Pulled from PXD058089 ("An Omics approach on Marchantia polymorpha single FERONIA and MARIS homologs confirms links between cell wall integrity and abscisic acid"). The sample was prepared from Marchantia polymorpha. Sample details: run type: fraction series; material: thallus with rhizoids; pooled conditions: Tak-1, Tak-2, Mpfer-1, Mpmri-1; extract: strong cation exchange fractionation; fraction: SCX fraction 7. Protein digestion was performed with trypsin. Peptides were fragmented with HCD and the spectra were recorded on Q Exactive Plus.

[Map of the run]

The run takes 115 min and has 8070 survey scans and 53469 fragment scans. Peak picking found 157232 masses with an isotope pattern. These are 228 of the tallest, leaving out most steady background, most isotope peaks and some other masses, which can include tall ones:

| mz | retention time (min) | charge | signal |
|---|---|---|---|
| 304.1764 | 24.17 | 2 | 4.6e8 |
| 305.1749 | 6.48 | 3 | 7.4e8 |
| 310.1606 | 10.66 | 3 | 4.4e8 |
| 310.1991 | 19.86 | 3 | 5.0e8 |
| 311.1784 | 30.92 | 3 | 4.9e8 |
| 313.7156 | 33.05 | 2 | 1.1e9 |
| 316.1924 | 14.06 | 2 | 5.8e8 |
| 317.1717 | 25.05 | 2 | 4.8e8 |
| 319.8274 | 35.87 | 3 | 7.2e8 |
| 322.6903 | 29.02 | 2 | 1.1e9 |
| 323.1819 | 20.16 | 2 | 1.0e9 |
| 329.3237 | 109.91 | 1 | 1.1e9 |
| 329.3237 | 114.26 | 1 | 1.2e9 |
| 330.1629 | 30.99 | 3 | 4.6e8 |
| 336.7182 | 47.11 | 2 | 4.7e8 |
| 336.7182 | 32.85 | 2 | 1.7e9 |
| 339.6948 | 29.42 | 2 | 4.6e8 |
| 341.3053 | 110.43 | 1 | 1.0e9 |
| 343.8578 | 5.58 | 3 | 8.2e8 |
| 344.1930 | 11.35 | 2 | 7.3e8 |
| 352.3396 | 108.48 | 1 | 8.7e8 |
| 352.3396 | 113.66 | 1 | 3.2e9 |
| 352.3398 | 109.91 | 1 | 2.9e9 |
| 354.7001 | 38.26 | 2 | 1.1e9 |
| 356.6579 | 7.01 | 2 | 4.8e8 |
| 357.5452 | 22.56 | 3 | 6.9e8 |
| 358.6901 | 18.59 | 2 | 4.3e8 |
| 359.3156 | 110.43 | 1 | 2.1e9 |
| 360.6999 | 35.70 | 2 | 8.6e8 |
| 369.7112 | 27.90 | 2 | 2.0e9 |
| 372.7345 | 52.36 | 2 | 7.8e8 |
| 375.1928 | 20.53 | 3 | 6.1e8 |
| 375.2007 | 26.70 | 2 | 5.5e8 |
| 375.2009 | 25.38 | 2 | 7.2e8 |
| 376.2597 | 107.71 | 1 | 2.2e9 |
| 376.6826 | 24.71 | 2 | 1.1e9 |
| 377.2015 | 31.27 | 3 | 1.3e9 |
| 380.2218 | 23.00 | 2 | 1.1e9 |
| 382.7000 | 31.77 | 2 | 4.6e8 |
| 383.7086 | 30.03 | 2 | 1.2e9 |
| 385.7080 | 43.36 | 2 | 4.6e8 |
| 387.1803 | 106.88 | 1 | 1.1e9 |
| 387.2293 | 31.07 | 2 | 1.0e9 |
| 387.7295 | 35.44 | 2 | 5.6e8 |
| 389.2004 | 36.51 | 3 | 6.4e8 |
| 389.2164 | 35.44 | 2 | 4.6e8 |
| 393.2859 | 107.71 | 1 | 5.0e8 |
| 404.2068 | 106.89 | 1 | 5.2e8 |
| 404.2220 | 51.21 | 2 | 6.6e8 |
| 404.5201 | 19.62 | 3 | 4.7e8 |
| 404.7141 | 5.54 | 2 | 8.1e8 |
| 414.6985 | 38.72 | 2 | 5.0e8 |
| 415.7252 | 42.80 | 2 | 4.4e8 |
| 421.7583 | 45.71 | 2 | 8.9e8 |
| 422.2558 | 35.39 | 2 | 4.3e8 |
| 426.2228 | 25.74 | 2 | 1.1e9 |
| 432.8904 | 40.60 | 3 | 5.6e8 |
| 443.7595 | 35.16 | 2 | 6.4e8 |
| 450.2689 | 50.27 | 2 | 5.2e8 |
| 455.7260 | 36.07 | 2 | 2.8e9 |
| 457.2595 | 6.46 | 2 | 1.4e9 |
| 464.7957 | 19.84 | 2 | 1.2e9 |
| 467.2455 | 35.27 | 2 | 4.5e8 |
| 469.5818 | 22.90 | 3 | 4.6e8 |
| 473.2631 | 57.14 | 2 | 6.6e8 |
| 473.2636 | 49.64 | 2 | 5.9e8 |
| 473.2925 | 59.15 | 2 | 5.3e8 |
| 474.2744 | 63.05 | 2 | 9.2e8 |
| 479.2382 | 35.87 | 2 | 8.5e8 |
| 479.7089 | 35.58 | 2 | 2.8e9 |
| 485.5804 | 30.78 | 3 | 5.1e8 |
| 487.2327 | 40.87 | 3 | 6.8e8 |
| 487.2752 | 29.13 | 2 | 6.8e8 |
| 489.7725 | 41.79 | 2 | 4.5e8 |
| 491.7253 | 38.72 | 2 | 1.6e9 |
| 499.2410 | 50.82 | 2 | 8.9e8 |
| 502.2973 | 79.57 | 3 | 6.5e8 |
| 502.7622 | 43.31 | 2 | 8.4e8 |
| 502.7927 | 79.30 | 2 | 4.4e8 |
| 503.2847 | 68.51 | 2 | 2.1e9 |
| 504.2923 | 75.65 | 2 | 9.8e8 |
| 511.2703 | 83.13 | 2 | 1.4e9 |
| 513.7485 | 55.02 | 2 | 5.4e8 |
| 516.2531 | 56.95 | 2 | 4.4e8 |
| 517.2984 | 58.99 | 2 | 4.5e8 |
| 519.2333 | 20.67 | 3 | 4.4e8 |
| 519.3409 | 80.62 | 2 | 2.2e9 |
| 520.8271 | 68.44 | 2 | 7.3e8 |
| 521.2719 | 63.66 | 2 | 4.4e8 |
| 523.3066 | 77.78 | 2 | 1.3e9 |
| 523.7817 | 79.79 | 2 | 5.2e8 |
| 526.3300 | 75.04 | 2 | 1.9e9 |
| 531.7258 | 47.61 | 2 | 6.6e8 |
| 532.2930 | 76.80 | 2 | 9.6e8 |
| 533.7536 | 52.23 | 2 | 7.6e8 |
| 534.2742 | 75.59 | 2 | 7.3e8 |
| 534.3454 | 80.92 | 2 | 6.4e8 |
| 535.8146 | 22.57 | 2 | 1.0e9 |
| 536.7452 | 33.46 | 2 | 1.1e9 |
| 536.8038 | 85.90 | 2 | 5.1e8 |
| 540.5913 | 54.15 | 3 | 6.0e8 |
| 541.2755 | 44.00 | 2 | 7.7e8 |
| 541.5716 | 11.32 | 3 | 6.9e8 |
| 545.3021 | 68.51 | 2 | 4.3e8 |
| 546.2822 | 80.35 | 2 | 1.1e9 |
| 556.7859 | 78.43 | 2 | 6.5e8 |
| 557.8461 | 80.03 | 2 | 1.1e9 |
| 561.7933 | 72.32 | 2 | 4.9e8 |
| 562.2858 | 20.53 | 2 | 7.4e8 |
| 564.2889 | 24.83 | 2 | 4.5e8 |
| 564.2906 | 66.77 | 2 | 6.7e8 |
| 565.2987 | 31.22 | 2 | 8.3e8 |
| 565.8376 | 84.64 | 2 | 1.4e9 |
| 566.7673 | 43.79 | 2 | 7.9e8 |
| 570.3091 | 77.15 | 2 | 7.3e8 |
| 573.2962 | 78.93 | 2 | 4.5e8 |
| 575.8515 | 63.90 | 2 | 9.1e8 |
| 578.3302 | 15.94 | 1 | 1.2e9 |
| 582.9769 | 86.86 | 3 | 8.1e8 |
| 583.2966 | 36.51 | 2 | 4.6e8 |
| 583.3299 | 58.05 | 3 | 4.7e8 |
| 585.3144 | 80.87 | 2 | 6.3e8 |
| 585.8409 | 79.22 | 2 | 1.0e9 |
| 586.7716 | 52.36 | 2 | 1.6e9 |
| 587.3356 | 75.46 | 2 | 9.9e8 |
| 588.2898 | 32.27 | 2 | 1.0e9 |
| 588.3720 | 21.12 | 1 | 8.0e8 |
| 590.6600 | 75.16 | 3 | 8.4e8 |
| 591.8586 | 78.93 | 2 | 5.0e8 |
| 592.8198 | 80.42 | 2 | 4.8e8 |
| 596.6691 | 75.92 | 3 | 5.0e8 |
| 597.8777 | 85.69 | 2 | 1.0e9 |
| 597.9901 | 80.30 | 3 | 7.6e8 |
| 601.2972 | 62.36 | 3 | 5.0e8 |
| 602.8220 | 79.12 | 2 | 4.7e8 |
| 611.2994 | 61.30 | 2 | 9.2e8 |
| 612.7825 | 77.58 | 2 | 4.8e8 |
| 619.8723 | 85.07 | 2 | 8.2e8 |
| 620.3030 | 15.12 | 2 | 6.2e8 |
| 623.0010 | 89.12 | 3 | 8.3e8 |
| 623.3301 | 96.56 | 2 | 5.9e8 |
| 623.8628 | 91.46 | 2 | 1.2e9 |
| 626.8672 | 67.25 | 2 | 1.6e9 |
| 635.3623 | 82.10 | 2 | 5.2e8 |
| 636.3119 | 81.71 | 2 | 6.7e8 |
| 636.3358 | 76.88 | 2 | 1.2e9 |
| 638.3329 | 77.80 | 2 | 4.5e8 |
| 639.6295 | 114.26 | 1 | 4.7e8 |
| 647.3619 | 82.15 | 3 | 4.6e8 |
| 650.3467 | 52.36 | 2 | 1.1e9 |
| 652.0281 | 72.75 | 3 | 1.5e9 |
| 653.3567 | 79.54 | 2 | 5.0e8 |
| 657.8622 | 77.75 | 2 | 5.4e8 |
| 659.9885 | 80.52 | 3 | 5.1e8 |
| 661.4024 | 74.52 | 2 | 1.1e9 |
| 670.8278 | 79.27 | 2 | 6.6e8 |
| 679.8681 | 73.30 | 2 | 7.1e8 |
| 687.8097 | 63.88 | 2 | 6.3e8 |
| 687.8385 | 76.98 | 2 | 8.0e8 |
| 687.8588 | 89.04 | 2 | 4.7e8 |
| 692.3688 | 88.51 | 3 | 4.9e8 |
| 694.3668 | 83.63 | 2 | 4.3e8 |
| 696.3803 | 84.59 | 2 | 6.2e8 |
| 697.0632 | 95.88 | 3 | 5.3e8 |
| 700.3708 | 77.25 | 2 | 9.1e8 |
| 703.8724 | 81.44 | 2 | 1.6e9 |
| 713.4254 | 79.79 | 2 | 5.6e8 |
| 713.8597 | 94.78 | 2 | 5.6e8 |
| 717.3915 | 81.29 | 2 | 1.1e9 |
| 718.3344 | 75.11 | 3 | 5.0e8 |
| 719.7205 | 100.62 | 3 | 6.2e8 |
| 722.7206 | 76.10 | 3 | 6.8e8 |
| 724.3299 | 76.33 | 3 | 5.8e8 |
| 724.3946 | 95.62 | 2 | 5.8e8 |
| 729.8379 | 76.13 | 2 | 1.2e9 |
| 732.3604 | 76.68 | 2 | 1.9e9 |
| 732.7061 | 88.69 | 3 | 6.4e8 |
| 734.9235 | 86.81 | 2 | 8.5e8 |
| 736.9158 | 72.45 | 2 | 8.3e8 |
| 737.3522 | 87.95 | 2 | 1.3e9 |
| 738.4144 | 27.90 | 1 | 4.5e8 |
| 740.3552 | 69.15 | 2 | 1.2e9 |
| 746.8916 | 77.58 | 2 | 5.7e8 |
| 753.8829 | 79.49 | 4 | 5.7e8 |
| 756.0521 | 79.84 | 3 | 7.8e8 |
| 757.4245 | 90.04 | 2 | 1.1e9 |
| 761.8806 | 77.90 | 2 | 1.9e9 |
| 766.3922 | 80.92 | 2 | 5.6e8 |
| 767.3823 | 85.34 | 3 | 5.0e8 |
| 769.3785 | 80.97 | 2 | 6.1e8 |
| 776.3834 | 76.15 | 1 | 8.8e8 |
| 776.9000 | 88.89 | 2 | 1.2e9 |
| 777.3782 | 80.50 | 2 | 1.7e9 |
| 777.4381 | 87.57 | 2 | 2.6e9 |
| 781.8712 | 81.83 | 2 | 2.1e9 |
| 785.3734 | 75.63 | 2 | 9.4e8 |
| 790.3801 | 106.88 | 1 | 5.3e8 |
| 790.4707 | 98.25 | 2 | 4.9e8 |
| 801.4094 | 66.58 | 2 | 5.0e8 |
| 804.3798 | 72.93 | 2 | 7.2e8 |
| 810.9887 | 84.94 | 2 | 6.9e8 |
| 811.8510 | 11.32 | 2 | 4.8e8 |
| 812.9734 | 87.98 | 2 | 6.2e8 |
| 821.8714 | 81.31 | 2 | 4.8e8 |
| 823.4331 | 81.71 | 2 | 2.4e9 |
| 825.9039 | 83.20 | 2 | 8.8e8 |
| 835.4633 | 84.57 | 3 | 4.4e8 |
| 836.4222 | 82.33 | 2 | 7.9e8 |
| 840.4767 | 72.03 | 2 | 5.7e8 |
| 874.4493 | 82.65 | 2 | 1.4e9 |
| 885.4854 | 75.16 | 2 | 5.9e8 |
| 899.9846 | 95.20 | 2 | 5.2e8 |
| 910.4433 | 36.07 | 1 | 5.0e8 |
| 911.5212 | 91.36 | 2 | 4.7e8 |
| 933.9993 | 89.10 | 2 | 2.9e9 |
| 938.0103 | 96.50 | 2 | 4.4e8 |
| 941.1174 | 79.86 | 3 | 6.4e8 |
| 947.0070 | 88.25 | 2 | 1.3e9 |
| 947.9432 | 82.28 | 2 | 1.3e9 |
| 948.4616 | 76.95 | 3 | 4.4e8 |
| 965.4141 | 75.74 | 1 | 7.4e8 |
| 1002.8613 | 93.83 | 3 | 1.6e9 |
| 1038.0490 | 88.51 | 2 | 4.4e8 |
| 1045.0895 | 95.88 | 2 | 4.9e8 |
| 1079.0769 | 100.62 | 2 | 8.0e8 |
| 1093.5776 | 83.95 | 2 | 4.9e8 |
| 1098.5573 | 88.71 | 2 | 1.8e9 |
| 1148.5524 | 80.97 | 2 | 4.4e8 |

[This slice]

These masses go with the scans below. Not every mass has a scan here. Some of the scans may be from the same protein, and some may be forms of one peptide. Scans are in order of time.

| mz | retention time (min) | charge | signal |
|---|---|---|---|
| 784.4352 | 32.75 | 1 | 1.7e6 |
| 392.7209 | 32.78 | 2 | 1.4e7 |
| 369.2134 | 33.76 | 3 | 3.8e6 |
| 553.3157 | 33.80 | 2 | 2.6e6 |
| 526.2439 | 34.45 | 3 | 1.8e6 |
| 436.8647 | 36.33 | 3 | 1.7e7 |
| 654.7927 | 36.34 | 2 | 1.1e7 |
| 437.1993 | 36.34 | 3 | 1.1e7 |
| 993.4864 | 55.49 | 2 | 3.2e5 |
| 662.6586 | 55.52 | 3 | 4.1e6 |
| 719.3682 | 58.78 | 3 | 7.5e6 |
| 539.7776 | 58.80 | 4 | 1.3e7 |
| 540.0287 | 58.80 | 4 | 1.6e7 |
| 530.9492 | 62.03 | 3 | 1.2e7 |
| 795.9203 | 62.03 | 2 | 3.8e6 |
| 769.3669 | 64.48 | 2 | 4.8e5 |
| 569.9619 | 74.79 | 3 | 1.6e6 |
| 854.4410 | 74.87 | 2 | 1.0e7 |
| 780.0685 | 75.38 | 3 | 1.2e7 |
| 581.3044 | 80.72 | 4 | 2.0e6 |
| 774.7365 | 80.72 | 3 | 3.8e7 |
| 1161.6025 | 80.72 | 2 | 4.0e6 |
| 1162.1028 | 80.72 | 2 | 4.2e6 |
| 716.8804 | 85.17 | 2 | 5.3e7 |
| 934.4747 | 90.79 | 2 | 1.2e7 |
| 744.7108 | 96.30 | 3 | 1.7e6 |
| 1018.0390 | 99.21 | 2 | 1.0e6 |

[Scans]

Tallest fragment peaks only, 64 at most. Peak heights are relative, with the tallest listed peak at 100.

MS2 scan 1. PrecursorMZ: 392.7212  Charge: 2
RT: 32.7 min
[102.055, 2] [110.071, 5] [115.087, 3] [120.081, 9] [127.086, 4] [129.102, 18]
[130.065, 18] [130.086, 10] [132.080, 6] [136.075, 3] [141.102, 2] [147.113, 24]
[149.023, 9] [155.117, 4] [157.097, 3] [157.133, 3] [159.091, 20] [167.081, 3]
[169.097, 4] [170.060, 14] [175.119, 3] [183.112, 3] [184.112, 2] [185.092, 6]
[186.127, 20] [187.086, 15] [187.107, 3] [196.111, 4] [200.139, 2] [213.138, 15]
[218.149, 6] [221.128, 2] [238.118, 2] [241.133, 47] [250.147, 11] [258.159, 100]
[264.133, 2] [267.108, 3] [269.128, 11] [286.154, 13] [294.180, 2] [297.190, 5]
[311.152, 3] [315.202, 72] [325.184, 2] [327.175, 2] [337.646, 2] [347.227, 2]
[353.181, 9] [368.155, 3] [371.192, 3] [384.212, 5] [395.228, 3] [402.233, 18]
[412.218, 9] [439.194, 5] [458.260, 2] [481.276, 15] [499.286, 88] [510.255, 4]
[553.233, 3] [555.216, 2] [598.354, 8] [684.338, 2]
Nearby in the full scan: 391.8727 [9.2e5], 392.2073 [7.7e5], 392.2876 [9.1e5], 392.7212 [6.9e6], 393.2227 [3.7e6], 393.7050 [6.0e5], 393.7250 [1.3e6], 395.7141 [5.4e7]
Marked peaks: 147.113: y1; 218.149: y2; 315.202: y3; 402.233: y4; 499.286: y5; 250.147: y5(2+); 598.354: y6; 286.154: b2; 129.102: y1-H2O; 130.086: y1-NH3; 200.139: y2-H2O; 297.190: y3-H2O; 481.276: y5-H2O; 258.159: a2; 141.102: int(PA-CO); 157.097: int(PS-CO); 167.081: int(PS-H2O); 169.097: int(PA); 185.092: int(PS); 353.181: int(PSPA); 159.091: imm(W)
First choice: WVPSPAK
Estimated probability: 0.99
Probable second peptide in the scan: HETANIDTFK (3+, m/z 392.53): 267.108: b2; 294.180: y2; 368.155: b3; 395.228: y3; 439.194: b4; 510.255: y4; 553.233: b5

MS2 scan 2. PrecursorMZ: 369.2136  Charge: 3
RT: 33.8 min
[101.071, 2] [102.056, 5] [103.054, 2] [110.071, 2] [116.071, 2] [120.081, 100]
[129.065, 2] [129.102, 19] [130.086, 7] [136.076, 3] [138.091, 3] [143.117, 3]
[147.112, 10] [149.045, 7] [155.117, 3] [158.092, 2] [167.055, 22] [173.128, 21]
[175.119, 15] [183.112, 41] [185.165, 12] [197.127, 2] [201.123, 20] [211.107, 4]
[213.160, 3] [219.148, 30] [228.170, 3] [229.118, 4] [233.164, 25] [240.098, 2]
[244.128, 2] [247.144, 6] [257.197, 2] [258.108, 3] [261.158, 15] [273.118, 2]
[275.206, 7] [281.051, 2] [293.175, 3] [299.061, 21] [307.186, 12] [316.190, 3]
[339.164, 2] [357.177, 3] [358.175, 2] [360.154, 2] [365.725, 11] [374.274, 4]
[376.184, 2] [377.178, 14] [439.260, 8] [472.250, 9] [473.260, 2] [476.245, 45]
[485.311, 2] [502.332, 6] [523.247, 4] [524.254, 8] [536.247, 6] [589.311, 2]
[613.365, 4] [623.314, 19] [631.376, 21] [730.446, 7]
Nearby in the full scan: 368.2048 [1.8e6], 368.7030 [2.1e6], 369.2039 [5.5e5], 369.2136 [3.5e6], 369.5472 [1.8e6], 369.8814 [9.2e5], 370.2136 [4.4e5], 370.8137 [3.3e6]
Marked peaks: 147.112: y1; 275.206: y2; 374.274: y3; 502.332: y4; 631.376: y5; 316.190: y5(2+); 730.446: y6; 365.725: y6(2+); 439.260: y7(2+); 293.175: y7(3+); 229.118: b2; 376.184: b3; 129.102: y1-H2O; 130.086: y1-NH3; 257.197: y2-H2O; 485.311: y4-NH3; 613.365: y5-H2O; 307.186: y5-H2O(2+); 211.107: b2-H2O; 358.175: b3-H2O; 102.056: a1; 201.123: a2; 339.164: int(VEQ-H2O); 357.177: int(VEQ); 101.071: imm(Q); 120.081: imm(F)
First choice: EVFVEQVKK
Estimated probability: 0.99

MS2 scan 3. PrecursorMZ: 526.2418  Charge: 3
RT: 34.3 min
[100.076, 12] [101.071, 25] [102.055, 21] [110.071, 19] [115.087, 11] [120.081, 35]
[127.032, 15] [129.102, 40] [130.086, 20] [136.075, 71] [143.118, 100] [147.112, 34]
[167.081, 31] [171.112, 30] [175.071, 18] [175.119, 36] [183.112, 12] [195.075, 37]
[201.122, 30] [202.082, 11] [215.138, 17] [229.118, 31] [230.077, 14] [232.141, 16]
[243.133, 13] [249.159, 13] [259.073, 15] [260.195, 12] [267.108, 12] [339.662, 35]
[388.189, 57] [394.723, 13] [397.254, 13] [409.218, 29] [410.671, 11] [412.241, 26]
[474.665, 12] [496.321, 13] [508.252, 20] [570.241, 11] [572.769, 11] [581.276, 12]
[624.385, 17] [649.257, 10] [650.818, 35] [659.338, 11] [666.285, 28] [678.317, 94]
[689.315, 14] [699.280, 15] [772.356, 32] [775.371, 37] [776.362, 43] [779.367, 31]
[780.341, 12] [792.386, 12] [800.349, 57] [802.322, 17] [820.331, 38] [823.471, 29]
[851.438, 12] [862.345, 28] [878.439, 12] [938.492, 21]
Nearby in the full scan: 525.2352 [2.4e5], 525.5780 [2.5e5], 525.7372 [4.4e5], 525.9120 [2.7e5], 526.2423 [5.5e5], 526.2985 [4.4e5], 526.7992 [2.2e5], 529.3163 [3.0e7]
Marked peaks: 147.112: y1; 666.285: y6; 779.367: y7; 878.439: y8; 508.252: y9(2+); 572.769: y10(2+); 650.818: y12(2+); 699.280: b6; 129.102: y1-H2O; 130.086: y1-NH3; 649.257: y6-NH3; 259.073: b2-H2O; 102.055: a1; 110.071: imm(H)
First choice: EM(+15.99)GVEHVIC(+57.02)ANSSK
Estimated probability: 0.99
Probable second peptide in the scan: DSERPSQPPGDSFR (3+, m/z 525.58): 175.119: y1; 409.218: y3; 678.317: y6; 775.371: y7; 800.349: b7

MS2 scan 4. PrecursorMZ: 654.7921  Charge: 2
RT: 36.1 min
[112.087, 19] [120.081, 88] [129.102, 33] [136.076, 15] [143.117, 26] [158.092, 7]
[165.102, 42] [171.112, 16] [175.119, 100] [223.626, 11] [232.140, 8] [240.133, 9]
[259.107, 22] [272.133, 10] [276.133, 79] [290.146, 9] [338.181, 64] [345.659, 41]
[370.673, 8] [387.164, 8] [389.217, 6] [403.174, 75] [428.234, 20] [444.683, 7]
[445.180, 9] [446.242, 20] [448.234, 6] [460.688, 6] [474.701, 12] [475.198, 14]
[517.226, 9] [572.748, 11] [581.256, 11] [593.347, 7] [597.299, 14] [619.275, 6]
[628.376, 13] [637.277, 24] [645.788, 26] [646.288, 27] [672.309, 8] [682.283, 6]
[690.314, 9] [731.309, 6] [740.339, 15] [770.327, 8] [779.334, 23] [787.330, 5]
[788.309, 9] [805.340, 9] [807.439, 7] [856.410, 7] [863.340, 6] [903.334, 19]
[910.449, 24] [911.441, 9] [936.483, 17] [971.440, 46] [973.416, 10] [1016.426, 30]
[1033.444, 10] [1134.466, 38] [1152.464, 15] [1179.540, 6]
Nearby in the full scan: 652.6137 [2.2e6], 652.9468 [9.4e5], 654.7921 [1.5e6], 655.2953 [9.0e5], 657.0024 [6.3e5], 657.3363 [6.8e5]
Marked peaks: 175.119: y1; 290.146: y2; 446.242: y3; 690.314: y5; 345.659: y5(2+); 805.340: y6; 403.174: y6(2+); 460.688: y7(2+); 1033.444: y8; 517.226: y8(2+); 581.256: y9(2+); 276.133: b2; 389.217: b3; 619.275: b5; 863.340: b7; 1134.466: b9; 158.092: y1-NH3; 272.133: y2-H2O; 428.234: y3-H2O; 672.309: y5-H2O; 787.330: y6-H2O; 788.309: y6-NH3; 903.334: y7-NH3; 1016.426: y8-NH3; 572.748: y9-NH3(2+); 259.107: b2-NH3; 645.788: precursor-H2O(2+); 646.288: precursor-NH3(2+); 112.087: imm(R-NH3); 120.081: imm(F)
First choice: FQLDDEDRDR
Estimated probability: 0.99

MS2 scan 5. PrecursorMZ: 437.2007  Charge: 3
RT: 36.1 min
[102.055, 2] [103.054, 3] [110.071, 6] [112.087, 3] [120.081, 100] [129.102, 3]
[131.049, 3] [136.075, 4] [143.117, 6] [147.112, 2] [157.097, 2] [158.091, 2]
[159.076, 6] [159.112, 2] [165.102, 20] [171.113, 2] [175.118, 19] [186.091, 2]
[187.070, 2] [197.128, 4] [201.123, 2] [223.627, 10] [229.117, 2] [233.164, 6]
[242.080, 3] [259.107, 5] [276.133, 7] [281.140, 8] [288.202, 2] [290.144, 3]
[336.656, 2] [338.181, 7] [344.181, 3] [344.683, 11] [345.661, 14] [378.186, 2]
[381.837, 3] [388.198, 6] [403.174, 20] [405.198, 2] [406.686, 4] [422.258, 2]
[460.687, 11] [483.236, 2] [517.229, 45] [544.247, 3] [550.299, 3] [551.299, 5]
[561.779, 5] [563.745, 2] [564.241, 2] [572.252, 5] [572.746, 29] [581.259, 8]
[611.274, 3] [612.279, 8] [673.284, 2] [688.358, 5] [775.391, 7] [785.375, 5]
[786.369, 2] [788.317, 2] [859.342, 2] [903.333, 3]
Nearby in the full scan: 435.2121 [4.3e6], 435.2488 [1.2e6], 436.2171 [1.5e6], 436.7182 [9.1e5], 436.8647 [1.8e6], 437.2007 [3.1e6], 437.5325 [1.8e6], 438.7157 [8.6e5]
Marked peaks: 175.118: y1; 290.144: y2; 223.627: y3(2+); 281.140: y4(2+); 345.661: y5(2+); 403.174: y6(2+); 460.687: y7(2+); 517.229: y8(2+); 581.259: y9(2+); 276.133: b2; 158.091: y1-NH3; 544.247: y4-NH3; 673.284: y5-NH3; 336.656: y5-H2O(2+); 788.317: y6-NH3; 903.333: y7-NH3; 572.252: y9-H2O(2+); 572.746: y9-NH3(2+); 259.107: b2-NH3; 201.123: int(LD-CO); 229.117: int(LD); 102.055: imm(E); 112.087: imm(R-NH3); 120.081: imm(F)
First choice: FQLDDEDRDR as its M+1 isotope
Estimated probability: 0.99

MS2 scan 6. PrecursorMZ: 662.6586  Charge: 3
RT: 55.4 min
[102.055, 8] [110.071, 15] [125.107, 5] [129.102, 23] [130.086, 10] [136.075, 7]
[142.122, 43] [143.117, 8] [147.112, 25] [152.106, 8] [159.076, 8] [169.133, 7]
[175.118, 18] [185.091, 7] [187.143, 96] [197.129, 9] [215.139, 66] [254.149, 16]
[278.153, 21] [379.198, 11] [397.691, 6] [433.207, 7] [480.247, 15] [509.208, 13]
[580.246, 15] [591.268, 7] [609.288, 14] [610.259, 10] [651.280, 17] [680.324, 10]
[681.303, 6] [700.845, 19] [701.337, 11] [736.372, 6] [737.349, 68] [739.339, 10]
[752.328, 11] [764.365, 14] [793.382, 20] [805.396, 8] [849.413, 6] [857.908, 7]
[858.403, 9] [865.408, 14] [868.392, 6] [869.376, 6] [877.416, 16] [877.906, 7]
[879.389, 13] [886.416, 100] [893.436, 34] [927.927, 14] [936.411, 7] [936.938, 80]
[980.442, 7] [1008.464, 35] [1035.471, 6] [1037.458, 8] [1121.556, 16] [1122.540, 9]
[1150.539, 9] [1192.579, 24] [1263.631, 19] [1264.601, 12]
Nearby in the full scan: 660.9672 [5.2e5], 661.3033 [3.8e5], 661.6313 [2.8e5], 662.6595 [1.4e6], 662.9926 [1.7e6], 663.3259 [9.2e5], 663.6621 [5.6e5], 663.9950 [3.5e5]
Marked peaks: 147.112: y1; 278.153: y2; 379.198: y3; 480.247: y4; 609.288: y5; 680.324: y6; 737.349: y7; 893.436: y9; 1008.464: y10; 1121.556: y11; 1192.579: y12; 1263.631: y13; 700.845: y14(2+); 736.372: y15(2+); 793.382: y17(2+); 857.908: y18(2+); 886.416: y19(2+); 936.938: y20(2+); 215.139: b2; 397.691: b9(2+); 865.408: b10; 433.207: b10(2+); 1150.539: b13; 129.102: y1-H2O; 130.086: y1-NH3; 877.416: y19-H2O(2+); 877.906: y19-NH3(2+); 927.927: y20-H2O(2+); 197.129: b2-H2O; 254.149: b3-H2O; 187.143: a2; 159.076: int(TG); 102.055: imm(E); 110.071: imm(H); 858.403: y18(2+)+i
First choice: ITGEGGAHAAIDGVGAETTMK
Estimated probability: 0.99

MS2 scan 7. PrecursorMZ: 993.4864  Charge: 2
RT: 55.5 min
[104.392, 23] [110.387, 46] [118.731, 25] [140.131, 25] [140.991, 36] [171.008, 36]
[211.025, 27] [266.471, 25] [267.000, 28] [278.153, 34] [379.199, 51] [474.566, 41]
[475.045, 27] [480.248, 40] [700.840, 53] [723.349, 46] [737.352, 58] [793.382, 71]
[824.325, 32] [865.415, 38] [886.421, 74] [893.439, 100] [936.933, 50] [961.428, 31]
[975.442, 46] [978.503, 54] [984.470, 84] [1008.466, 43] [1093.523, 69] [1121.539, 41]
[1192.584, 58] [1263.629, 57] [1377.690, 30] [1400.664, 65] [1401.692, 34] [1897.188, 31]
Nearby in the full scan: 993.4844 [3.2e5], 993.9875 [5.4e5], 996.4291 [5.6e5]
Same neutral mass as scan 6, in a different charge state and at about the same time. Shared peaks include scan 6's y10, y11, y12, y13, y14(2+), y17(2+), y19(2+) and y20(2+).
Marked peaks: 278.153: y2; 379.199: y3; 480.248: y4; 737.352: y7; 893.439: y9; 1008.466: y10; 1121.539: y11; 1192.584: y12; 1263.629: y13; 1400.664: y14; 700.840: y14(2+); 793.382: y17(2+); 886.421: y19(2+); 936.933: y20(2+); 723.349: b8; 865.415: b10; 978.503: b11; 1093.523: b12; 1377.690: b16; 984.470: precursor-H2O(2+)
First choice: ITGEGGAHAAIDGVGAETTMK
Estimated probability: 0.99

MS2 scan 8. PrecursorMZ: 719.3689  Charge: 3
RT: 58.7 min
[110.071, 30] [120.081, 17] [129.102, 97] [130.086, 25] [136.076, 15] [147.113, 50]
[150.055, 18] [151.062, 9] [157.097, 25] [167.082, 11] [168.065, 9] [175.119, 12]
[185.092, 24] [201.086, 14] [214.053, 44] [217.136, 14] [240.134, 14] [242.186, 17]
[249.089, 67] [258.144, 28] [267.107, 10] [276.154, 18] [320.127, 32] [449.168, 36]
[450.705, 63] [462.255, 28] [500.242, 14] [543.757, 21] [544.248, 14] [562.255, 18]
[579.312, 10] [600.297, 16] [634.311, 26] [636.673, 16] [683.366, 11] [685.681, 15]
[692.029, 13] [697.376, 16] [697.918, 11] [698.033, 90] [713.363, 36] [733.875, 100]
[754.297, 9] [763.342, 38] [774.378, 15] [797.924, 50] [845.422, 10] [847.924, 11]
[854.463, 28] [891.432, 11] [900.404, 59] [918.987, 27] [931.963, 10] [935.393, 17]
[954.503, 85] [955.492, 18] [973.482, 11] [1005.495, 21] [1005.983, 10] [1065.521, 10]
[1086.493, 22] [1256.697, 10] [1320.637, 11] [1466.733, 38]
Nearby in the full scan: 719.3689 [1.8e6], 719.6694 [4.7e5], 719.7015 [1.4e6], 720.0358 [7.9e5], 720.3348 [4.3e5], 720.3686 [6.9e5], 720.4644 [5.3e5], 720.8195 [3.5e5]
Marked peaks: 147.113: y1; 276.154: y2; 462.255: y4; 763.342: y7; 900.404: y8; 450.705: y8(2+); 500.242: y9(2+); 1086.493: y10; 543.757: y10(2+); 600.297: y11(2+); 1466.733: y14; 733.875: y14(2+); 797.924: y15(2+); 854.463: y16(2+); 918.987: y17(2+); 954.503: y18(2+); 636.673: y18(3+); 685.681: y19(3+); 249.089: b2; 320.127: b3; 449.168: b4; 562.255: b5; 579.312: b11(2+); 1256.697: b12; 697.376: b13(2+); 847.924: b16(2+); 891.432: b17(2+); 1005.495: b19(2+); 129.102: y1-H2O; 130.086: y1-NH3; 258.144: y2-H2O; 185.092: b2-CH4SO; 544.248: b5-H2O; 931.963: b18-H2O(2+); 698.033: precursor-CH4SO(3+); 713.363: precursor-H2O(3+); 201.086: int(AE); 242.186: int(LK); 267.107: int(HE); 110.071: imm(H)
First choice: TM(+15.99)AELKPGLLSVHEGDSVEK
Estimated probability: 0.99

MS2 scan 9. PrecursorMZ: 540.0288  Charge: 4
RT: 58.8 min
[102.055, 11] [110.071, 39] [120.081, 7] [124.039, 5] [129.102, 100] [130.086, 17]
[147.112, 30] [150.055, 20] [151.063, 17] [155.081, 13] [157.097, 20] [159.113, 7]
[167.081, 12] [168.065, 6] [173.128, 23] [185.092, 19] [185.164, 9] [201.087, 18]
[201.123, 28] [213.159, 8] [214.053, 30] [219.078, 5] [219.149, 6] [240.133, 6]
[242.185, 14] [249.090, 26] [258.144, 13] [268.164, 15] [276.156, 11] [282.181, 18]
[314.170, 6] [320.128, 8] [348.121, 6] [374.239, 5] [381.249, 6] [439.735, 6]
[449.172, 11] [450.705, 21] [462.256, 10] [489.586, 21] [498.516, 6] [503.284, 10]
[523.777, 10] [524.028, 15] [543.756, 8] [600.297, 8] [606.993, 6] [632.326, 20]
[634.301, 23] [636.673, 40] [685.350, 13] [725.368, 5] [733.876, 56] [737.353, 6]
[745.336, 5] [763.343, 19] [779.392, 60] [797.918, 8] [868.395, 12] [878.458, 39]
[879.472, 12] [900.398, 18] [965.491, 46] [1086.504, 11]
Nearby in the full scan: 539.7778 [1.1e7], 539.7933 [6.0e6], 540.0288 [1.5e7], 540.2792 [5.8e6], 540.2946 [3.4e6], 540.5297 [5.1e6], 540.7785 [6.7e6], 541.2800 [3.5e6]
Marked peaks: 147.112: y1; 276.156: y2; 462.256: y4; 634.301: y6; 763.343: y7; 900.398: y8; 450.705: y8(2+); 1086.504: y10; 543.756: y10(2+); 600.297: y11(2+); 685.350: y13(2+); 733.876: y14(2+); 489.586: y14(3+); 797.918: y15(2+); 636.673: y18(3+); 249.090: b2; 320.128: b3; 449.172: b4; 129.102: y1-H2O; 130.086: y1-NH3; 258.144: y2-H2O; 745.336: y7-H2O; 725.368: y14-NH3(2+); 185.092: b2-CH4SO; 523.777: precursor-CH4SO(4+); 268.164: int(PGL); 314.170: int(AEL); 348.121: int(M(+15.99)AE); 381.249: int(PGLL); 102.055: imm(E); 110.071: imm(H); 524.028: precursor-CH4SO(4+)+i
First choice: TM(+15.99)AELKPGLLSVHEGDSVEK as its M+1 isotope
Estimated probability: 0.99

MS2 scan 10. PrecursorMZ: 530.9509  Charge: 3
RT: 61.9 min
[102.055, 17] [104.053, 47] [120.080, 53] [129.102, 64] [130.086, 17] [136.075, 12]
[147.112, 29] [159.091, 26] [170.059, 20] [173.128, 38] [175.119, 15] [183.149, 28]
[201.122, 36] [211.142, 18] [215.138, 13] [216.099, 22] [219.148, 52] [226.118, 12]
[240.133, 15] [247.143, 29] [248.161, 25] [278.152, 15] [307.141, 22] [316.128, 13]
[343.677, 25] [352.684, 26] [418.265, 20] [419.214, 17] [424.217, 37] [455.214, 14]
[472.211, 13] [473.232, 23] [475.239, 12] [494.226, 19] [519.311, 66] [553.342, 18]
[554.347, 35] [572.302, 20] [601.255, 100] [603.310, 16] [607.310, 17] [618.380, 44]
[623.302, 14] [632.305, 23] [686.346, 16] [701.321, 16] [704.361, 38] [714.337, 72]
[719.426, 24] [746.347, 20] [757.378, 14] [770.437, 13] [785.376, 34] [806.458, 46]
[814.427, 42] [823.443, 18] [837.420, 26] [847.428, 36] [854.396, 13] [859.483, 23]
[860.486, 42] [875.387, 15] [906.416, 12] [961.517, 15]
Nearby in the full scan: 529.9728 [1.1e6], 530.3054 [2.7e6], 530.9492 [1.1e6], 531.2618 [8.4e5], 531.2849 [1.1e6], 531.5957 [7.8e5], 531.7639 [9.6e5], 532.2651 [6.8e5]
Marked peaks: 147.112: y1; 248.161: y2; 418.265: y4; 519.311: y5; 618.380: y6; 719.426: y7; 806.458: y8; 472.211: b4; 601.255: b5; 714.337: b6; 785.376: b7; 129.102: y1-H2O; 130.086: y1-NH3; 201.122: y4-NH3(2+); 859.483: y9-H2O; 854.396: b8-H2O; 102.055: a1; 686.346: a6; 757.378: a7
First choice: ERGEELASTVTGLTK
Estimated probability: 0.99

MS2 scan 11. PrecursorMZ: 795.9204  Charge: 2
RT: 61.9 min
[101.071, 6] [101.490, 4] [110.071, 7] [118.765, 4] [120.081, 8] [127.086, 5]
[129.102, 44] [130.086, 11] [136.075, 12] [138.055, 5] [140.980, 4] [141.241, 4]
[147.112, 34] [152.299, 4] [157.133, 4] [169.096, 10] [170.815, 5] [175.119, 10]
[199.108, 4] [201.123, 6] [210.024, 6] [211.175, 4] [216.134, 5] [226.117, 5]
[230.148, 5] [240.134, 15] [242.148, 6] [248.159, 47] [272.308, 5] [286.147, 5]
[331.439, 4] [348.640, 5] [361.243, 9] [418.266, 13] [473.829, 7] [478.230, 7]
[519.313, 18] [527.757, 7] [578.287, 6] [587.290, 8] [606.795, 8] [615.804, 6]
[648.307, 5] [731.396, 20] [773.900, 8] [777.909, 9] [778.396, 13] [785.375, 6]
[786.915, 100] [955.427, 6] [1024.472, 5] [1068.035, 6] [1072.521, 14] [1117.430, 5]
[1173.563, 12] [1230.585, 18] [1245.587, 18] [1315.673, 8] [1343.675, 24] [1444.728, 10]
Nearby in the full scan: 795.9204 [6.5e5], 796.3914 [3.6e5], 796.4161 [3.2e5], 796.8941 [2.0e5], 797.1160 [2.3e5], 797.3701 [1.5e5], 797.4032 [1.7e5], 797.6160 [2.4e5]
Same neutral mass as scan 10, in a different charge state and at about the same time. Shared peaks include that scan's b7, y1, y2, y4 and y5.
Marked peaks: 147.112: y1; 248.159: y2; 361.243: y3; 418.266: y4; 519.313: y5; 731.396: y14(2+); 286.147: b2; 785.375: b7; 1072.521: b10; 1173.563: b11; 587.290: b11(2+); 1230.585: b12; 615.804: b12(2+); 1343.675: b13; 1444.728: b14; 129.102: y1-H2O; 130.086: y1-NH3; 230.148: y2-H2O; 478.230: b9-H2O(2+); 527.757: b10-H2O(2+); 578.287: b11-H2O(2+); 606.795: b12-H2O(2+); 1315.673: a13; 786.915: precursor-H2O(2+); 201.123: int(TV)
First choice: ERGEELASTVTGLTK
Estimated probability: 0.99

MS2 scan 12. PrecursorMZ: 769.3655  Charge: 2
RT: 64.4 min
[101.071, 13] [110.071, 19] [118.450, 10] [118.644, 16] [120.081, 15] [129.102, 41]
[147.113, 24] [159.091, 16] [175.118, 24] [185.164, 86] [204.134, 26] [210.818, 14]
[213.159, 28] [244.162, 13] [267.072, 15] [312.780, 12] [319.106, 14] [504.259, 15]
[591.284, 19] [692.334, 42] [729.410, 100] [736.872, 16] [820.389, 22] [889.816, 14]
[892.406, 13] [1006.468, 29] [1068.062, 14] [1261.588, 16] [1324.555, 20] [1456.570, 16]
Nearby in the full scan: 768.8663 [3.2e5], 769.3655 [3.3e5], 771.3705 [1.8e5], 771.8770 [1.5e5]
Marked peaks: 147.113: y1; 204.134: y2; 504.259: y5; 591.284: y6; 692.334: y7; 820.389: y8; 1006.468: y9; 1324.555: y12; 213.159: b2; 129.102: y1-H2O; 185.164: a2; 319.106: int(NGM(+15.99)); 101.071: imm(Q); 159.091: imm(W)
First choice: VINGM(+15.99)WQTSGGWGK as its M+1 isotope
Estimated probability: 0.95

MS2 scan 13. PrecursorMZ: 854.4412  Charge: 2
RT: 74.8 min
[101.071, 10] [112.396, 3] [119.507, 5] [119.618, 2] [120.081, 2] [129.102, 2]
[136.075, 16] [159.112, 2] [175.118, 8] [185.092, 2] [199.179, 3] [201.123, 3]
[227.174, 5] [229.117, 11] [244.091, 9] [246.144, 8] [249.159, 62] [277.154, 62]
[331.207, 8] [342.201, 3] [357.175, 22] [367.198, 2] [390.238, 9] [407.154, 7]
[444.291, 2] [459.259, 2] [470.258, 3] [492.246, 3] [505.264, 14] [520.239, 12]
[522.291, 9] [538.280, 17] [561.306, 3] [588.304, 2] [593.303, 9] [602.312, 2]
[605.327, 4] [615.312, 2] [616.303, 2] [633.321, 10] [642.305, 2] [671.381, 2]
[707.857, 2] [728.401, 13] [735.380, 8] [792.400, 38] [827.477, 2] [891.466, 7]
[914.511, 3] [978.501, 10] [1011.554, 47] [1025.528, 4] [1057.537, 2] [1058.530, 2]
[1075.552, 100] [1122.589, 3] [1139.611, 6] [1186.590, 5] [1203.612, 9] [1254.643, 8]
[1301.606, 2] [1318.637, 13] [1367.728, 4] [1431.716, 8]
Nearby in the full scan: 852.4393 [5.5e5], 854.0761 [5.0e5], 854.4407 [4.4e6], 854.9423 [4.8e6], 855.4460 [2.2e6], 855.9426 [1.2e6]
Marked peaks: 175.118: y1; 331.207: y3; 444.291: y4; 735.380: y7; 792.400: y8; 891.466: y9; 978.501: y10; 1075.552: y11; 538.280: y11(2+); 1203.612: y12; 602.312: y12(2+); 1318.637: y13; 1431.716: y14; 277.154: b2; 390.238: b3; 505.264: b4; 633.321: b5; 671.381: y7-CH4SO; 728.401: y8-CH4SO; 1011.554: y11-CH4SO; 1057.537: y11-H2O; 1058.530: y11-NH3; 1139.611: y12-CH4SO; 1186.590: y12-NH3; 593.303: y12-H2O(2+); 1254.643: y13-CH4SO; 1301.606: y13-NH3; 1367.728: y14-CH4SO; 707.857: y14-NH3(2+); 615.312: b5-H2O; 249.159: a2; 605.327: a5; 185.092: int(PS); 199.179: int(IL-CO); 201.123: int(LD-CO); 227.174: int(IL); 229.117: int(LD); 244.091: int(DQ); 342.201: int(ILD); 357.175: int(LDQ); 470.258: int(ILDQ); 101.071: imm(Q); 136.075: imm(Y)
First choice: YILDQPSVGGSM(+15.99)IGVR
Estimated probability: 0.99

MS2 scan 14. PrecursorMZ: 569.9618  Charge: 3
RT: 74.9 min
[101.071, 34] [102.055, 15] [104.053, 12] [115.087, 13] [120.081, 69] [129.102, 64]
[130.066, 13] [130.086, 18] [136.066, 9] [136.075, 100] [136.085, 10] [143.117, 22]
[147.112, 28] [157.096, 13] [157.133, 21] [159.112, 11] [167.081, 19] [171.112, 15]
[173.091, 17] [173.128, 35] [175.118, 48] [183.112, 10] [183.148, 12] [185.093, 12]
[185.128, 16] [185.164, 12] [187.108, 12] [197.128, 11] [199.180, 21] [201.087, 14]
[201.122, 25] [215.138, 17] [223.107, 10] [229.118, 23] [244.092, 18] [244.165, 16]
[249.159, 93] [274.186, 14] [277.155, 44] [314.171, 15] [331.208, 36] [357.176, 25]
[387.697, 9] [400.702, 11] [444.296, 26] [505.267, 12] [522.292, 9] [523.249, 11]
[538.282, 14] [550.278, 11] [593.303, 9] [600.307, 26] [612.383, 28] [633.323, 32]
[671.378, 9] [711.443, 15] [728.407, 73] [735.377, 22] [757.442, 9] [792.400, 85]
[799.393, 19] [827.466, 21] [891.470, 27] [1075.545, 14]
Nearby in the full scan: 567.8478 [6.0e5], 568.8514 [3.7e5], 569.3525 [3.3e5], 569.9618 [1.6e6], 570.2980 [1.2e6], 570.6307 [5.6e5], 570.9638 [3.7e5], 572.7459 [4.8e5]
Same neutral mass as scan 13, at another charge and at about the same time. The peaks in common include scan 13's y1, y3, y4, y7, y8, y9, y11 and y11(2+).
Marked peaks: 175.118: y1; 274.186: y2; 331.208: y3; 444.296: y4; 735.377: y7; 792.400: y8; 891.470: y9; 1075.545: y11; 538.282: y11(2+); 277.155: b2; 505.267: b4; 633.323: b5; 671.378: y7-CH4SO; 728.407: y8-CH4SO; 387.697: y8-H2O(2+); 827.466: y9-CH4SO; 593.303: y12-H2O(2+); 799.393: b7-H2O; 249.159: a2; 129.102: int(VG-CO); 143.117: int(IG-CO); 157.096: int(VG); 159.112: int(SV-CO); 167.081: int(PS-H2O); 171.112: int(IG); 185.093: int(PS); 187.108: int(SV); 201.122: int(LD-CO); 229.118: int(LD); 244.092: int(DQ); 357.176: int(LDQ); 101.071: imm(Q); 104.053: imm(M); 136.075: imm(Y)
First choice: YILDQPSVGGSM(+15.99)IGVR
Estimated probability: 0.99

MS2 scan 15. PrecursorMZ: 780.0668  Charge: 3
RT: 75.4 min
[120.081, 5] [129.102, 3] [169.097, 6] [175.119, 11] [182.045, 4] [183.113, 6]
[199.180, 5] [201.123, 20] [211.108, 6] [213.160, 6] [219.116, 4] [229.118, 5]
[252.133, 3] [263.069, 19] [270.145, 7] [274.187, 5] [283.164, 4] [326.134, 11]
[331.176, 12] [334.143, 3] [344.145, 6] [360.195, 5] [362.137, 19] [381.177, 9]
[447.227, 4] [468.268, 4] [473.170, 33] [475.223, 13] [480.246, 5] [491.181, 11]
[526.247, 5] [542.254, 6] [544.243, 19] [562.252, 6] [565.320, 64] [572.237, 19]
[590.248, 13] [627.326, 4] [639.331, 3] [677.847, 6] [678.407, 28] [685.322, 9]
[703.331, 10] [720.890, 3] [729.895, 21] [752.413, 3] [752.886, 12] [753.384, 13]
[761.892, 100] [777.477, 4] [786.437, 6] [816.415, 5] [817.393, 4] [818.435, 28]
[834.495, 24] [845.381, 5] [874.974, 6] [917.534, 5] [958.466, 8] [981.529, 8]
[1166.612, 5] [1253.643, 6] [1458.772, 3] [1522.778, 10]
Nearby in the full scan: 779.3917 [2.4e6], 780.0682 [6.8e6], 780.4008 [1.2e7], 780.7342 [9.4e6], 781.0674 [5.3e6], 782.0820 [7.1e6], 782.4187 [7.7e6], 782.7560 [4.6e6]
Marked peaks: 175.119: y1; 274.187: y2; 468.268: y4; 565.320: y5; 283.164: y5(2+); 678.407: y6; 777.477: y7; 834.495: y8; 981.529: y9; 1166.612: y11; 1253.643: y12; 627.326: y12(2+); 677.847: y13(2+); 1522.778: y15; 761.892: y15(2+); 818.435: y16(2+); 874.974: y17(2+); 229.118: b2; 344.145: b3; 491.181: b4; 590.248: b5; 703.331: b6; 816.415: b7; 917.534: y9-CH4SO; 1458.772: y15-CH4SO; 729.895: y15-CH4SO(2+); 752.886: y15-H2O(2+); 753.384: y15-NH3(2+); 786.437: y16-CH4SO(2+); 211.108: b2-H2O; 326.134: b3-H2O; 473.170: b4-H2O; 526.247: b5-CH4SO; 572.237: b5-H2O; 639.331: b6-CH4SO; 685.322: b6-H2O; 752.413: b7-CH4SO; 201.123: a2; 562.252: a5; 169.097: int(PA); 213.160: int(VI); 252.133: int(PAT-H2O); 263.069: int(DM(+15.99)); 270.145: int(PAT); 360.195: int(M(+15.99)VI); 362.137: int(VDM(+15.99)); 475.223: int(DM(+15.99)VI); 542.254: int(PATSGQ)
First choice: EVDM(+15.99)VIIPATSGQM(+15.99)GVLPGHVR
Estimated probability: 0.99

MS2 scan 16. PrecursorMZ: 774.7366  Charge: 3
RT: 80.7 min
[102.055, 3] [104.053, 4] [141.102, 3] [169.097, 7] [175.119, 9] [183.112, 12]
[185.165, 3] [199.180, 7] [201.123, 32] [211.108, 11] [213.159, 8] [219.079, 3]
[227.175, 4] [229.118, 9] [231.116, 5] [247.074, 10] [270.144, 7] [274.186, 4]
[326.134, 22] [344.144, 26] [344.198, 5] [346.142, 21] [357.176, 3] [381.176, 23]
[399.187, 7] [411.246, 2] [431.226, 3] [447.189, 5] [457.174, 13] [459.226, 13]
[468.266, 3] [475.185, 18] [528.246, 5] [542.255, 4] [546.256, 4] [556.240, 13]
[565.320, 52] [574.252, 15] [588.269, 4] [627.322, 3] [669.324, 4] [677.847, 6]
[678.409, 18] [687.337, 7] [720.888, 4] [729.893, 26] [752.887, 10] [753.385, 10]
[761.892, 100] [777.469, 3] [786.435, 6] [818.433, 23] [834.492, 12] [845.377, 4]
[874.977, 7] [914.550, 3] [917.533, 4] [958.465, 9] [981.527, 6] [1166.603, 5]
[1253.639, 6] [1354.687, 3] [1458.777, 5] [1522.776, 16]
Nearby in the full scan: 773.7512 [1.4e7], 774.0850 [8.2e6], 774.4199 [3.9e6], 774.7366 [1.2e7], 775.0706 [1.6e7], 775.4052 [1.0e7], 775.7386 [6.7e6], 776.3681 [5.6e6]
Relative to scan 15, the neutral mass is about 15.99 Da lighter. Recurring here: that scan's y11, y12, y12(2+), y13(2+), y15, y15(2+), y16(2+) and y17(2+). Moved by the same mass: scan 15's b4 to 475.185, b5 to 574.252, b6 to 687.337.
Marked peaks: 175.119: y1; 274.186: y2; 411.246: y3; 468.266: y4; 565.320: y5; 678.409: y6; 777.469: y7; 834.492: y8; 981.527: y9; 1166.603: y11; 1253.639: y12; 627.322: y12(2+); 1354.687: y13; 677.847: y13(2+); 1522.776: y15; 761.892: y15(2+); 818.433: y16(2+); 874.977: y17(2+); 229.118: b2; 344.144: b3; 475.185: b4; 574.252: b5; 687.337: b6; 917.533: y9-CH4SO; 1458.777: y15-CH4SO; 729.893: y15-CH4SO(2+); 752.887: y15-H2O(2+); 753.385: y15-NH3(2+); 786.435: y16-CH4SO(2+); 211.108: b2-H2O; 326.134: b3-H2O; 457.174: b4-H2O; 556.240: b5-H2O; 669.324: b6-H2O; 102.055: a1; 201.123: a2; 447.189: a4; 546.256: a5; 141.102: int(PA-CO); 169.097: int(PA); 185.165: int(VI-CO); 199.180: int(II-CO); 213.159: int(VI); 219.079: int(DM-CO); 227.175: int(II); 231.116: int(MV); 247.074: int(DM); 270.144: int(PAT); 344.198: int(MVI); 346.142: int(VDM); 357.176: int(PATS); 459.226: int(DMVI); 542.255: int(PATSGQ); 104.053: imm(M)
First choice: EVDMVIIPATSGQM(+15.99)GVLPGHVR
Estimated probability: 0.99

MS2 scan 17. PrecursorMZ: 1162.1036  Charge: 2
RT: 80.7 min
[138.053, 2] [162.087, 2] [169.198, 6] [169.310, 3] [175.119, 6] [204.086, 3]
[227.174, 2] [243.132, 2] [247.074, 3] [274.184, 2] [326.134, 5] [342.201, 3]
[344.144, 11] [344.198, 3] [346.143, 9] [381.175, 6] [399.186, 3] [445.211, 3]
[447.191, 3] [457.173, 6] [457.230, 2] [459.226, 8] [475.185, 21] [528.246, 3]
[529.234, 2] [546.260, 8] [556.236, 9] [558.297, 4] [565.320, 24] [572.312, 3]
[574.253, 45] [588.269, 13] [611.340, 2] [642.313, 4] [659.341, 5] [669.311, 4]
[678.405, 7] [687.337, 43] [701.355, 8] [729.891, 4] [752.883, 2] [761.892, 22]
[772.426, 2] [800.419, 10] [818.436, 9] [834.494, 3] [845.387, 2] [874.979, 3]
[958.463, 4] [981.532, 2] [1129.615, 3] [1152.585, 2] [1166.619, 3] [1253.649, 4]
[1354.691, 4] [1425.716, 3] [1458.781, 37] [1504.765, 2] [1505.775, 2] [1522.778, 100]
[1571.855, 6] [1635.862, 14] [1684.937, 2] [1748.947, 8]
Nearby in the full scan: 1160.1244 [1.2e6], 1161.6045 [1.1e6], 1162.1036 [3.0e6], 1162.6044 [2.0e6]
Marked peaks: 175.119: y1; 274.184: y2; 565.320: y5; 678.405: y6; 834.494: y8; 981.532: y9; 1166.619: y11; 1253.649: y12; 1354.691: y13; 1425.716: y14; 1522.778: y15; 761.892: y15(2+); 1635.862: y16; 818.436: y16(2+); 1748.947: y17; 874.979: y17(2+); 344.144: b3; 475.185: b4; 574.253: b5; 687.337: b6; 800.419: b7; 1458.781: y15-CH4SO; 1504.765: y15-H2O; 729.891: y15-CH4SO(2+); 752.883: y15-H2O(2+); 1571.855: y16-CH4SO; 326.134: b3-H2O; 457.173: b4-H2O; 447.191: a4; 546.260: a5; 659.341: a6; 772.426: a7; 1152.585: precursor-H2O(2+); 227.174: int(II); 247.074: int(DM); 344.198: int(MVI); 346.143: int(VDM); 445.211: int(VDMV); 459.226: int(DMVI); 1505.775: y15-H2O+i
First choice: EVDMVIIPATSGQM(+15.99)GVLPGHVR as its M+1 isotope
Estimated probability: 0.99

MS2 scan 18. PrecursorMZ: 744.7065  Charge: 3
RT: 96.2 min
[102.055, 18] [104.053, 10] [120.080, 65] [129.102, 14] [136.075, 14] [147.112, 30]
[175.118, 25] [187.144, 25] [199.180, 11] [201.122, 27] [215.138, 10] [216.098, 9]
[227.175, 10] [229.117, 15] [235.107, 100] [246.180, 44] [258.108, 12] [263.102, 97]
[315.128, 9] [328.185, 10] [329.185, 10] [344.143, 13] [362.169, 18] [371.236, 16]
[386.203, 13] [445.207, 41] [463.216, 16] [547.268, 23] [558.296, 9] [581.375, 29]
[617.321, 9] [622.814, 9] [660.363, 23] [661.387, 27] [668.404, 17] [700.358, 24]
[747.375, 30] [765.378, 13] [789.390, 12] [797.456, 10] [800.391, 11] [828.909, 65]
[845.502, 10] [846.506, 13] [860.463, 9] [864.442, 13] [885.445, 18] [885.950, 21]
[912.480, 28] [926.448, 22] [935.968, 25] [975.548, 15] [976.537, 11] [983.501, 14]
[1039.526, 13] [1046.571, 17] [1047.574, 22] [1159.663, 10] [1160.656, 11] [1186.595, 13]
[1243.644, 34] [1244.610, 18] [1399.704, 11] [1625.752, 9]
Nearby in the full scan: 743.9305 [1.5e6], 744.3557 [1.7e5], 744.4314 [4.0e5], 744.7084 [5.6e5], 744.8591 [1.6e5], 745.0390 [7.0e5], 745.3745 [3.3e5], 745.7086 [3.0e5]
Marked peaks: 147.112: y1; 246.180: y2; 547.268: y5; 660.363: y6; 789.390: y7; 926.448: y8; 1039.526: y9; 1186.595: y10; 1243.644: y11; 1399.704: y13; 700.358: y13(2+); 800.391: y15(2+); 828.909: y16(2+); 885.445: y17(2+); 935.968: y18(2+); 263.102: b2; 362.169: b3; 463.216: b4; 129.102: y1-H2O; 386.203: y7-H2O(2+); 445.207: b4-H2O; 558.296: b5-H2O; 235.107: a2; 187.144: int(TI-CO); 201.122: int(VT); 215.138: int(TI); 258.108: int(GAE); 315.128: int(GAEG); 344.143: int(EDV); 102.055: imm(E); 120.080: imm(F); 885.950: y17(2+)+i
First choice: DFVTIGAEGVGFIHEIGEDVK
Estimated probability: 0.90

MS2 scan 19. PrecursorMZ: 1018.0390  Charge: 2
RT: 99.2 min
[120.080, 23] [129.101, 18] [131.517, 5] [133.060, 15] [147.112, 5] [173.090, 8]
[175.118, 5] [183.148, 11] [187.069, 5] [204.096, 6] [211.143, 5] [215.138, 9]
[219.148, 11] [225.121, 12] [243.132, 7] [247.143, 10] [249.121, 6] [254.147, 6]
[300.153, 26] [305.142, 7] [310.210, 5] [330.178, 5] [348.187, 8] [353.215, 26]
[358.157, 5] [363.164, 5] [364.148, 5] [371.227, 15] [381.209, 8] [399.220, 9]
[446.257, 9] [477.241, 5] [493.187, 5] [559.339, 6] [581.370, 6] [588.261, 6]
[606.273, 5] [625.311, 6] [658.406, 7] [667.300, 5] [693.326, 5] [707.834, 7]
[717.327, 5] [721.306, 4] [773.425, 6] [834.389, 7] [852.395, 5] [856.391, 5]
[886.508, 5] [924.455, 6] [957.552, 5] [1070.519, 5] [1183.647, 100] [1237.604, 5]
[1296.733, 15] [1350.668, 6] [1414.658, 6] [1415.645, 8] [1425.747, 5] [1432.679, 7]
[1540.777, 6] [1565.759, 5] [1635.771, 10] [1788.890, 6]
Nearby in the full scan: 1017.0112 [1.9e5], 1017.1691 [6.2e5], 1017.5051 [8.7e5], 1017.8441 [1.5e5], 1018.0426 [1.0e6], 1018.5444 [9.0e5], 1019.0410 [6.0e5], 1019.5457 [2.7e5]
Marked peaks: 147.112: y1; 446.257: y4; 559.339: y5; 658.406: y6; 773.425: y7; 886.508: y8; 957.552: y9; 1183.647: y11; 1296.733: y12; 1540.777: y14; 1788.890: y16; 247.143: b2; 348.187: b3; 852.395: b7; 129.101: y1-H2O; 371.227: y3-H2O; 330.178: b3-H2O; 477.241: b4-H2O; 721.306: b6-H2O; 834.389: b7-H2O; 219.148: a2; 183.148: int(LP-CO); 187.069: int(GE); 211.143: int(LP); 215.138: int(EL-CO); 225.121: int(EL-H2O); 243.132: int(EL); 249.121: int(FT); 300.153: int(ALD); 358.157: int(DEL); 364.148: int(TFD); 399.220: int(ALDV); 493.187: int(TFDE); 625.311: int(PEALDV); 120.080: imm(F)
First choice: VFTFDELPEALDVIGEIK
Estimated probability: 0.99

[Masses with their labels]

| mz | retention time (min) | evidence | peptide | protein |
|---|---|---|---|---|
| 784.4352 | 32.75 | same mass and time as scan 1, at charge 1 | WVPSPAK | NADP-dependent oxidoreductase domain-containing protein (A0AAF6BVT6) |
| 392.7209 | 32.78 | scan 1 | WVPSPAK | NADP-dependent oxidoreductase domain-containing protein (A0AAF6BVT6) |
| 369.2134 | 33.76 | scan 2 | EVFVEQVKK | Uncharacterized protein (A0A176W7N7) |
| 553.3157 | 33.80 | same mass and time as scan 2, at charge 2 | EVFVEQVKK | Uncharacterized protein (A0A176W7N7) |
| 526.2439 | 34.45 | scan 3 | EM(+15.99)GVEHVIC(+57.02)ANSSK | Uncharacterized protein (A0A176W7N7) |
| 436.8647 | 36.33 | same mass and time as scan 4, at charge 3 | FQLDDEDRDR | NADP-dependent oxidoreductase domain-containing protein (A0AAF6BVT6) |
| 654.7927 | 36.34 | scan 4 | FQLDDEDRDR | NADP-dependent oxidoreductase domain-containing protein (A0AAF6BVT6) |
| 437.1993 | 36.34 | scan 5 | FQLDDEDRDR as its M+1 isotope | NADP-dependent oxidoreductase domain-containing protein (A0AAF6BVT6) |
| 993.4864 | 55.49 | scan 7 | ITGEGGAHAAIDGVGAETTMK | Uncharacterized protein (A0A176W7N7) |
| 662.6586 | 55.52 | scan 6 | ITGEGGAHAAIDGVGAETTMK | Uncharacterized protein (A0A176W7N7) |
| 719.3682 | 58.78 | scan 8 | TM(+15.99)AELKPGLLSVHEGDSVEK | ATP synthase F1 complex delta/epsilon subunit N-terminal domain-containing protein (A0AAF6C1H2) |
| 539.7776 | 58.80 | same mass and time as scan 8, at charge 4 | TM(+15.99)AELKPGLLSVHEGDSVEK | ATP synthase F1 complex delta/epsilon subunit N-terminal domain-containing protein (A0AAF6C1H2) |
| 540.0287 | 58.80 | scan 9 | TM(+15.99)AELKPGLLSVHEGDSVEK as its M+1 isotope | ATP synthase F1 complex delta/epsilon subunit N-terminal domain-containing protein (A0AAF6C1H2) |
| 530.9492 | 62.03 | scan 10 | ERGEELASTVTGLTK | NADP-dependent oxidoreductase domain-containing protein (A0AAF6BVT6) |
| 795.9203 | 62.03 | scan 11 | ERGEELASTVTGLTK | NADP-dependent oxidoreductase domain-containing protein (A0AAF6BVT6) |
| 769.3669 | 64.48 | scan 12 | VINGM(+15.99)WQTSGGWGK as its M+1 isotope | NADP-dependent oxidoreductase domain-containing protein (A0AAF6BVT6) |
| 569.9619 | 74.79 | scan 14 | YILDQPSVGGSM(+15.99)IGVR | NADP-dependent oxidoreductase domain-containing protein (A0AAF6BVT6) |
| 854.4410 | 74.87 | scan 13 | YILDQPSVGGSM(+15.99)IGVR | NADP-dependent oxidoreductase domain-containing protein (A0AAF6BVT6) |
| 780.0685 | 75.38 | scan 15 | EVDM(+15.99)VIIPATSGQM(+15.99)GVLPGHVR | ATP synthase F1 complex delta/epsilon subunit N-terminal domain-containing protein (A0AAF6C1H2) |
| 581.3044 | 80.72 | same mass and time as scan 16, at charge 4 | EVDMVIIPATSGQM(+15.99)GVLPGHVR | ATP synthase F1 complex delta/epsilon subunit N-terminal domain-containing protein (A0AAF6C1H2) |
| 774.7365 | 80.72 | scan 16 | EVDMVIIPATSGQM(+15.99)GVLPGHVR | ATP synthase F1 complex delta/epsilon subunit N-terminal domain-containing protein (A0AAF6C1H2) |
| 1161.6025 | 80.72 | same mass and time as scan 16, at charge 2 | EVDMVIIPATSGQM(+15.99)GVLPGHVR | ATP synthase F1 complex delta/epsilon subunit N-terminal domain-containing protein (A0AAF6C1H2) |
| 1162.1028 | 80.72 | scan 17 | EVDMVIIPATSGQM(+15.99)GVLPGHVR as its M+1 isotope | ATP synthase F1 complex delta/epsilon subunit N-terminal domain-containing protein (A0AAF6C1H2) |
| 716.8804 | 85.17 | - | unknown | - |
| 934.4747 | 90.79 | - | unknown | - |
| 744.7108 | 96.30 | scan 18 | DFVTIGAEGVGFIHEIGEDVK | Uncharacterized protein (A0A176W7N7) |
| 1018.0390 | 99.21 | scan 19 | VFTFDELPEALDVIGEIK | Uncharacterized protein (A0A176W7N7) |

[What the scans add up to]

- Scans 1, 4, 5, 10, 11, 12, 13 and 14: 5 peptides of NADP-dependent oxidoreductase domain-containing protein (Mp_7g03590, A0AAF6BVT6). These scans cover residues 73-86, 130-151, 331-346 and 362-371 of its 395 residues.
- Scans 2, 3, 6, 7, 18 and 19: 5 peptides of Uncharacterized protein (AXG93_1626s1070, A0A176W7N7). These scans cover residues 90-110, 232-275 and 361-378 of its 393 residues.
- Scans 8, 9, 15, 16 and 17: 2 peptides of ATP synthase F1 complex delta/epsilon subunit N-terminal domain-containing protein (Mp_7g19560, A0AAF6C1H2). These scans cover residues 94-135 of its 208 residues.